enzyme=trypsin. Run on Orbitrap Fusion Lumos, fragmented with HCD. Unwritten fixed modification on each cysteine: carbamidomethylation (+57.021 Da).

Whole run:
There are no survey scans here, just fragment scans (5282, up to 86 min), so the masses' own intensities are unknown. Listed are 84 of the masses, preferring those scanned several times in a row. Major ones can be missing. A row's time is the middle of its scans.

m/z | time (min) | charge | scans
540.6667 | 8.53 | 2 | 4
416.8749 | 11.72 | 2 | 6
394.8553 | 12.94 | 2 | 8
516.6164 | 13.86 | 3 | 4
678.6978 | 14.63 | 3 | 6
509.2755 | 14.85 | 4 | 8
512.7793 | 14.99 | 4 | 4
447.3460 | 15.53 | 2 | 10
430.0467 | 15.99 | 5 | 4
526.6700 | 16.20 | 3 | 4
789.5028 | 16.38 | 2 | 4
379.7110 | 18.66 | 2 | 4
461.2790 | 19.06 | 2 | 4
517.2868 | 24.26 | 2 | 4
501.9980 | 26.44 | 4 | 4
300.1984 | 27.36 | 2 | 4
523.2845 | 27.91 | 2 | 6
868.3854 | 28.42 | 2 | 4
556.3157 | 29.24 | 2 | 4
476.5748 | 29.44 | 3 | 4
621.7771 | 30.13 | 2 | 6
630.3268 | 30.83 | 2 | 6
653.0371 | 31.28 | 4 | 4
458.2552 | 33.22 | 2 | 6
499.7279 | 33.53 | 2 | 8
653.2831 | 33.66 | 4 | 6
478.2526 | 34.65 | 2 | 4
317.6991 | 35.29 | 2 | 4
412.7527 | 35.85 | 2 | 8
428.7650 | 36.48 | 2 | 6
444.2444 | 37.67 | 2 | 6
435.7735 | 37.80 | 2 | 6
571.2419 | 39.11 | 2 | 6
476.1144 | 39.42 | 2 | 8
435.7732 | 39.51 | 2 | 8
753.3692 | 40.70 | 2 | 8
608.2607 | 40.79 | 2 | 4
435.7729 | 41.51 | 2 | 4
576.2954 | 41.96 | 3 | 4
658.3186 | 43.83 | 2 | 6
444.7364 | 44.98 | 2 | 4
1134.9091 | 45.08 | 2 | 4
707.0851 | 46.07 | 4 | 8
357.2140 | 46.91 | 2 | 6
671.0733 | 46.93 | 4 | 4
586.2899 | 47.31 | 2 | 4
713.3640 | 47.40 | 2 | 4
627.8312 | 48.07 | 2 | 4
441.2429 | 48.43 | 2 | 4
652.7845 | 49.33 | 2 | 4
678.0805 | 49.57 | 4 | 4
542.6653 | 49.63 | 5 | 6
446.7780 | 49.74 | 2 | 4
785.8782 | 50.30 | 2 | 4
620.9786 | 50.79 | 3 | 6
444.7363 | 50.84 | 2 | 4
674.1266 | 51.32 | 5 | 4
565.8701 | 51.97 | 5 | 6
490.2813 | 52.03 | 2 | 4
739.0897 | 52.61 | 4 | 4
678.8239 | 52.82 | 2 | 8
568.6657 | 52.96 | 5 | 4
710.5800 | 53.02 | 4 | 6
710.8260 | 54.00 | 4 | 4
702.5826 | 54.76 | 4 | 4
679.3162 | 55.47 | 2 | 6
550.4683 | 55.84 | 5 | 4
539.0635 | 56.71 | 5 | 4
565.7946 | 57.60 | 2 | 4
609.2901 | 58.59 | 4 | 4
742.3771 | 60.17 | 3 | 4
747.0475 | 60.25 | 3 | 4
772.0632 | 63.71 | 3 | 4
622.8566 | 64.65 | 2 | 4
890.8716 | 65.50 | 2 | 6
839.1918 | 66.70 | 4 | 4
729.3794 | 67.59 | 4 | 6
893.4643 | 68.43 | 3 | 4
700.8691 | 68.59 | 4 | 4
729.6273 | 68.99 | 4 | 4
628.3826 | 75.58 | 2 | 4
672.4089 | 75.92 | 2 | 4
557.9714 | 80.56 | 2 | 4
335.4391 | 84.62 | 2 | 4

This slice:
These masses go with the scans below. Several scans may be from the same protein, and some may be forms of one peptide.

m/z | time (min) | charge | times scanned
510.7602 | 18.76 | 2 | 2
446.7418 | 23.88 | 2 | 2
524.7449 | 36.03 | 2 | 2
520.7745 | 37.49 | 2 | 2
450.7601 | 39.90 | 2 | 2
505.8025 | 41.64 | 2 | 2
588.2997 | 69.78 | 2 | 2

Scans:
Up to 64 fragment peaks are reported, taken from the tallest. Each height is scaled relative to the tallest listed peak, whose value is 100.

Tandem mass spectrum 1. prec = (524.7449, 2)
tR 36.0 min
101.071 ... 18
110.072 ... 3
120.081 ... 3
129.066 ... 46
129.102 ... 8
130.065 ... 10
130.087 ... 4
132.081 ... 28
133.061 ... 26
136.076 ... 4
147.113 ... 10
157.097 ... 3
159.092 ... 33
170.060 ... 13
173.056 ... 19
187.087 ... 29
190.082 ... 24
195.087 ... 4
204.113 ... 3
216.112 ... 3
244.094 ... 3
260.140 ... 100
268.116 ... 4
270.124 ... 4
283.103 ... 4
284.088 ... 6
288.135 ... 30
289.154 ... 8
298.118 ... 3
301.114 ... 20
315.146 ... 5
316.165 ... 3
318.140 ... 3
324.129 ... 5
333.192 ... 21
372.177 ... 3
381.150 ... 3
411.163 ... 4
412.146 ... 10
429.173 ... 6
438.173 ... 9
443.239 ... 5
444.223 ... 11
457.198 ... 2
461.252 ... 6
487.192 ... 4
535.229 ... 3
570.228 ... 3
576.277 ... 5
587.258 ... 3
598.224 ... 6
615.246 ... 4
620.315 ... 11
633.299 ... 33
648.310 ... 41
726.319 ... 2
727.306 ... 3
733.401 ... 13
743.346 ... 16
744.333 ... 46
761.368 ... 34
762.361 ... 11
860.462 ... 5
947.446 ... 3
Candidate: TWQGDQWK
How sure: near certain
Annotated peaks: 101.071 -> imm Q | 129.102 -> y1-H2O | 130.087 -> y1-NH3 | 147.113 -> y1 | 159.092 -> imm W | 173.056 -> internal-GD | 244.094 -> internal-DQ | 260.140 -> a2 | 270.124 -> b2-H2O | 288.135 -> b2 | 301.114 -> internal-QGD | 315.146 -> internal-WQ | 316.165 -> y2-NH3 | 333.192 -> y2 | 372.177 -> y6-H2O++ | 429.173 -> internal-QGDQ | 443.239 -> y3-H2O | 444.223 -> y3-NH3 | 461.252 -> y3 | 487.192 -> internal-WQGD | 570.228 -> b5-H2O | 576.277 -> y4 | 633.299 -> y5 | 743.346 -> y6-H2O | 744.333 -> y6-NH3 | 947.446 -> y7

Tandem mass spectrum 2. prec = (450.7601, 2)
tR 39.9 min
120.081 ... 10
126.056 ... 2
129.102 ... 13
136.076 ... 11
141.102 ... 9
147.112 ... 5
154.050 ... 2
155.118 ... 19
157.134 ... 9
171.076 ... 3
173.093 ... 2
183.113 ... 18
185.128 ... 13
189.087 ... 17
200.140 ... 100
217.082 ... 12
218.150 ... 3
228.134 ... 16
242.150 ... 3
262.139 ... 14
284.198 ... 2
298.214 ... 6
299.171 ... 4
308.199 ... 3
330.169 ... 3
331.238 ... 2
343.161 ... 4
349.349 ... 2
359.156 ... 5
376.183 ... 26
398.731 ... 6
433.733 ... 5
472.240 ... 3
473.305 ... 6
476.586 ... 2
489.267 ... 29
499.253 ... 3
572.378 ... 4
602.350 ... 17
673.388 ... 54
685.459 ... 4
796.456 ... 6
Candidate: QVALLNDK
How sure: likely
Also possible: NIAILNDK (long shot)
The fragments do not clearly separate these candidates.
Annotated peaks (top candidate): 129.102 -> y1-H2O | 147.112 -> y1 | 157.134 -> internal-AL-CO | 185.128 -> internal-AL | 200.140 -> a2 | 228.134 -> b2 | 262.139 -> y2 | 284.198 -> internal-VAL | 298.214 -> internal-ALL | 299.171 -> b3 | 343.161 -> internal-LND | 359.156 -> y3-NH3 | 376.183 -> y3 | 472.240 -> y4-NH3 | 489.267 -> y4 | 602.350 -> y5 | 673.388 -> y6

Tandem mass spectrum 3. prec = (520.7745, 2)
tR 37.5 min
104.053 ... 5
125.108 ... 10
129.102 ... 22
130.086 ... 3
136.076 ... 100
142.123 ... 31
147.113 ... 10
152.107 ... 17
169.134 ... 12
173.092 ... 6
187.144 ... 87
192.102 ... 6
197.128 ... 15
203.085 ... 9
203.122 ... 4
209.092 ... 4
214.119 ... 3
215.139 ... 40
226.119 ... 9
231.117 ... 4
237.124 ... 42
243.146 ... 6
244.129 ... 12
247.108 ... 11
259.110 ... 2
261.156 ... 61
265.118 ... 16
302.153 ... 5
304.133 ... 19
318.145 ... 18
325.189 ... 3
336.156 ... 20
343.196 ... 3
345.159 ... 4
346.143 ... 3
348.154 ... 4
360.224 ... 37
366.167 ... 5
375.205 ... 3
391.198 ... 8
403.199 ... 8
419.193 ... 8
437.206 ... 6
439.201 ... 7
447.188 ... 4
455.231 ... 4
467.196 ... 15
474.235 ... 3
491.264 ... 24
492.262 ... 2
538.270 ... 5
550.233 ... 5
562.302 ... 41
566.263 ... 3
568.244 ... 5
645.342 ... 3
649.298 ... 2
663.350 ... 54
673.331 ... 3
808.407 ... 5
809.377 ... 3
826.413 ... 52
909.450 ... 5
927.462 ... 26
Candidate: LTYTGMINK
How sure: near certain
Annotated peaks: 104.053 -> imm M | 129.102 -> y1-H2O | 130.086 -> y1-NH3 | 136.076 -> imm Y | 147.113 -> y1 | 187.144 -> a2 | 197.128 -> b2-H2O | 215.139 -> b2 | 237.124 -> internal-TY-CO | 243.146 -> y2-H2O | 244.129 -> y2-NH3 | 247.108 -> internal-TY-H2O | 261.156 -> y2 | 265.118 -> internal-TY | 302.153 -> internal-GMI | 348.154 -> internal-TYT-H2O | 366.167 -> internal-TYT | 403.199 -> internal-TGMI | 455.231 -> y8-H2O++ | 562.302 -> y5 | 645.342 -> y6-H2O | 649.298 -> b6-H2O | 663.350 -> y6 | 808.407 -> y7-H2O | 826.413 -> y7 | 909.450 -> y8-H2O | 927.462 -> y8

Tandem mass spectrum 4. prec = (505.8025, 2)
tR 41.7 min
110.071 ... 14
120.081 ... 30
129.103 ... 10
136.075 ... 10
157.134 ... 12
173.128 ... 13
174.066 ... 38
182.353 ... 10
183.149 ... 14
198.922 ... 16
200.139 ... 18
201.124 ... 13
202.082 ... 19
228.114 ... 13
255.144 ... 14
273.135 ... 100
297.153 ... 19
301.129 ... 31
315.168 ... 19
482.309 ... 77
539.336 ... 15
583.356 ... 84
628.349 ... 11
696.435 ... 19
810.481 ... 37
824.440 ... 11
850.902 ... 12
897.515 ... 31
Candidate: LSNITPLPR
How sure: near certain
Annotated peaks: 173.128 -> a2 | 201.124 -> b2 | 202.082 -> internal-SN | 255.144 -> y2-NH3 | 297.153 -> b3-H2O | 315.168 -> b3 | 482.309 -> y4 | 583.356 -> y5 | 696.435 -> y6 | 810.481 -> y7 | 897.515 -> y8

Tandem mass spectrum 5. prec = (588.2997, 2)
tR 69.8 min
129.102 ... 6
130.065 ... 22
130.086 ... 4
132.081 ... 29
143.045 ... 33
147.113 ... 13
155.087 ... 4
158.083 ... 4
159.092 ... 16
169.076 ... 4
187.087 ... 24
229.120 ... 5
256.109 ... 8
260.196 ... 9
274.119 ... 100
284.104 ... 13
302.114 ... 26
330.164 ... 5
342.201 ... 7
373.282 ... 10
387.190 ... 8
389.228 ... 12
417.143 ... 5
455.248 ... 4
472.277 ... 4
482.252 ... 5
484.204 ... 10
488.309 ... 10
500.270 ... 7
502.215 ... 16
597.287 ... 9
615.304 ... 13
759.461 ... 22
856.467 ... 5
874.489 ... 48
Candidate: DWDGTIDLIK
How sure: near certain
Annotated peaks: 129.102 -> y1-H2O | 130.086 -> y1-NH3 | 147.113 -> y1 | 159.092 -> imm W | 229.120 -> internal-ID | 260.196 -> y2 | 274.119 -> a2 | 284.104 -> b2-H2O | 302.114 -> b2 | 330.164 -> internal-TID | 342.201 -> internal-IDL | 373.282 -> y3 | 387.190 -> internal-DGTI | 417.143 -> b3 | 488.309 -> y4 | 759.461 -> y7 | 874.489 -> y8

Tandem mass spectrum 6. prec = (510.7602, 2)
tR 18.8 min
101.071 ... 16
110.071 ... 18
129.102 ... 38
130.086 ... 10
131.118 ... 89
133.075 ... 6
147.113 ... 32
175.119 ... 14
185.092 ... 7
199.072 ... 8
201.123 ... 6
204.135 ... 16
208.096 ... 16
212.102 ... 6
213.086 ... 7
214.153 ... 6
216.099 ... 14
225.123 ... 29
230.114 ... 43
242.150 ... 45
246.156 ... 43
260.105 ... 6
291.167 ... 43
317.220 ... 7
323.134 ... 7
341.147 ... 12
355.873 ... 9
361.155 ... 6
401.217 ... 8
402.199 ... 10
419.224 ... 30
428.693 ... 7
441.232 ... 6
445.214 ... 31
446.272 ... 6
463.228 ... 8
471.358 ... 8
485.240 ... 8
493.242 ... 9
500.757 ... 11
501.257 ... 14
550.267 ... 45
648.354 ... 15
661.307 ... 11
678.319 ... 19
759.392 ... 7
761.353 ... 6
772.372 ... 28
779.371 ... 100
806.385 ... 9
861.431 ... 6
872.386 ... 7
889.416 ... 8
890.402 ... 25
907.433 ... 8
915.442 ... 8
Candidate: IQTQMQSGK
How sure: near certain
Annotated peaks: 101.071 -> imm Q | 129.102 -> y1-H2O | 130.086 -> y1-NH3 | 147.113 -> y1 | 204.135 -> y2 | 212.102 -> internal-QT-H2O | 214.153 -> a2 | 216.099 -> internal-QS | 225.123 -> b2-NH3 | 230.114 -> internal-QT | 242.150 -> b2 | 260.105 -> internal-QM | 291.167 -> y3 | 361.155 -> internal-TQM | 401.217 -> y4-H2O | 402.199 -> y4-NH3 | 419.224 -> y4 | 445.214 -> y8-H2O++ | 550.267 -> y5 | 661.307 -> y6-NH3 | 678.319 -> y6 | 761.353 -> y7-H2O | 779.371 -> y7 | 889.416 -> y8-H2O | 890.402 -> y8-NH3 | 907.433 -> y8

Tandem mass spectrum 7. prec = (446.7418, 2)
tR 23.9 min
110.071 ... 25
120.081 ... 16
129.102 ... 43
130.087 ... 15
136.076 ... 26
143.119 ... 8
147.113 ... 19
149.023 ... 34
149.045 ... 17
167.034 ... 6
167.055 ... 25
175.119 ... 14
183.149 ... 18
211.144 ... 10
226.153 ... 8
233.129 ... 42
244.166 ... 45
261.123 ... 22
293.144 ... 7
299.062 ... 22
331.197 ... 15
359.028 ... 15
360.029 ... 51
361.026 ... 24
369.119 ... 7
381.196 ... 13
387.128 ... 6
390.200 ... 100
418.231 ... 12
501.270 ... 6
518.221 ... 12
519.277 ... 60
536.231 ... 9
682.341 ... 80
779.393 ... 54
Candidate: IPYTSSPK
How sure: near certain
Annotated peaks: 129.102 -> y1-H2O | 130.087 -> y1-NH3 | 136.076 -> imm Y | 147.113 -> y1 | 183.149 -> a2 | 211.144 -> b2 | 226.153 -> y2-H2O | 233.129 -> internal-PY-CO | 244.166 -> y2 | 261.123 -> internal-PY | 331.197 -> y3 | 381.196 -> y7-H2O++ | 390.200 -> y7++ | 418.231 -> y4 | 501.270 -> y5-H2O | 519.277 -> y5 | 536.231 -> internal-PYTSS | 682.341 -> y6 | 779.393 -> y7

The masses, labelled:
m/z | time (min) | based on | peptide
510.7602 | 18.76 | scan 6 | IQTQMQSGK
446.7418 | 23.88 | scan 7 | IPYTSSPK
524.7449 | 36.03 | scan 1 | TWQGDQWK
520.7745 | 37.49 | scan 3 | LTYTGMINK
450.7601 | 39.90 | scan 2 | QVALLNDK (uncertain)
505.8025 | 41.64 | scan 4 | LSNITPLPR
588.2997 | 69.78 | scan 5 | DWDGTIDLIK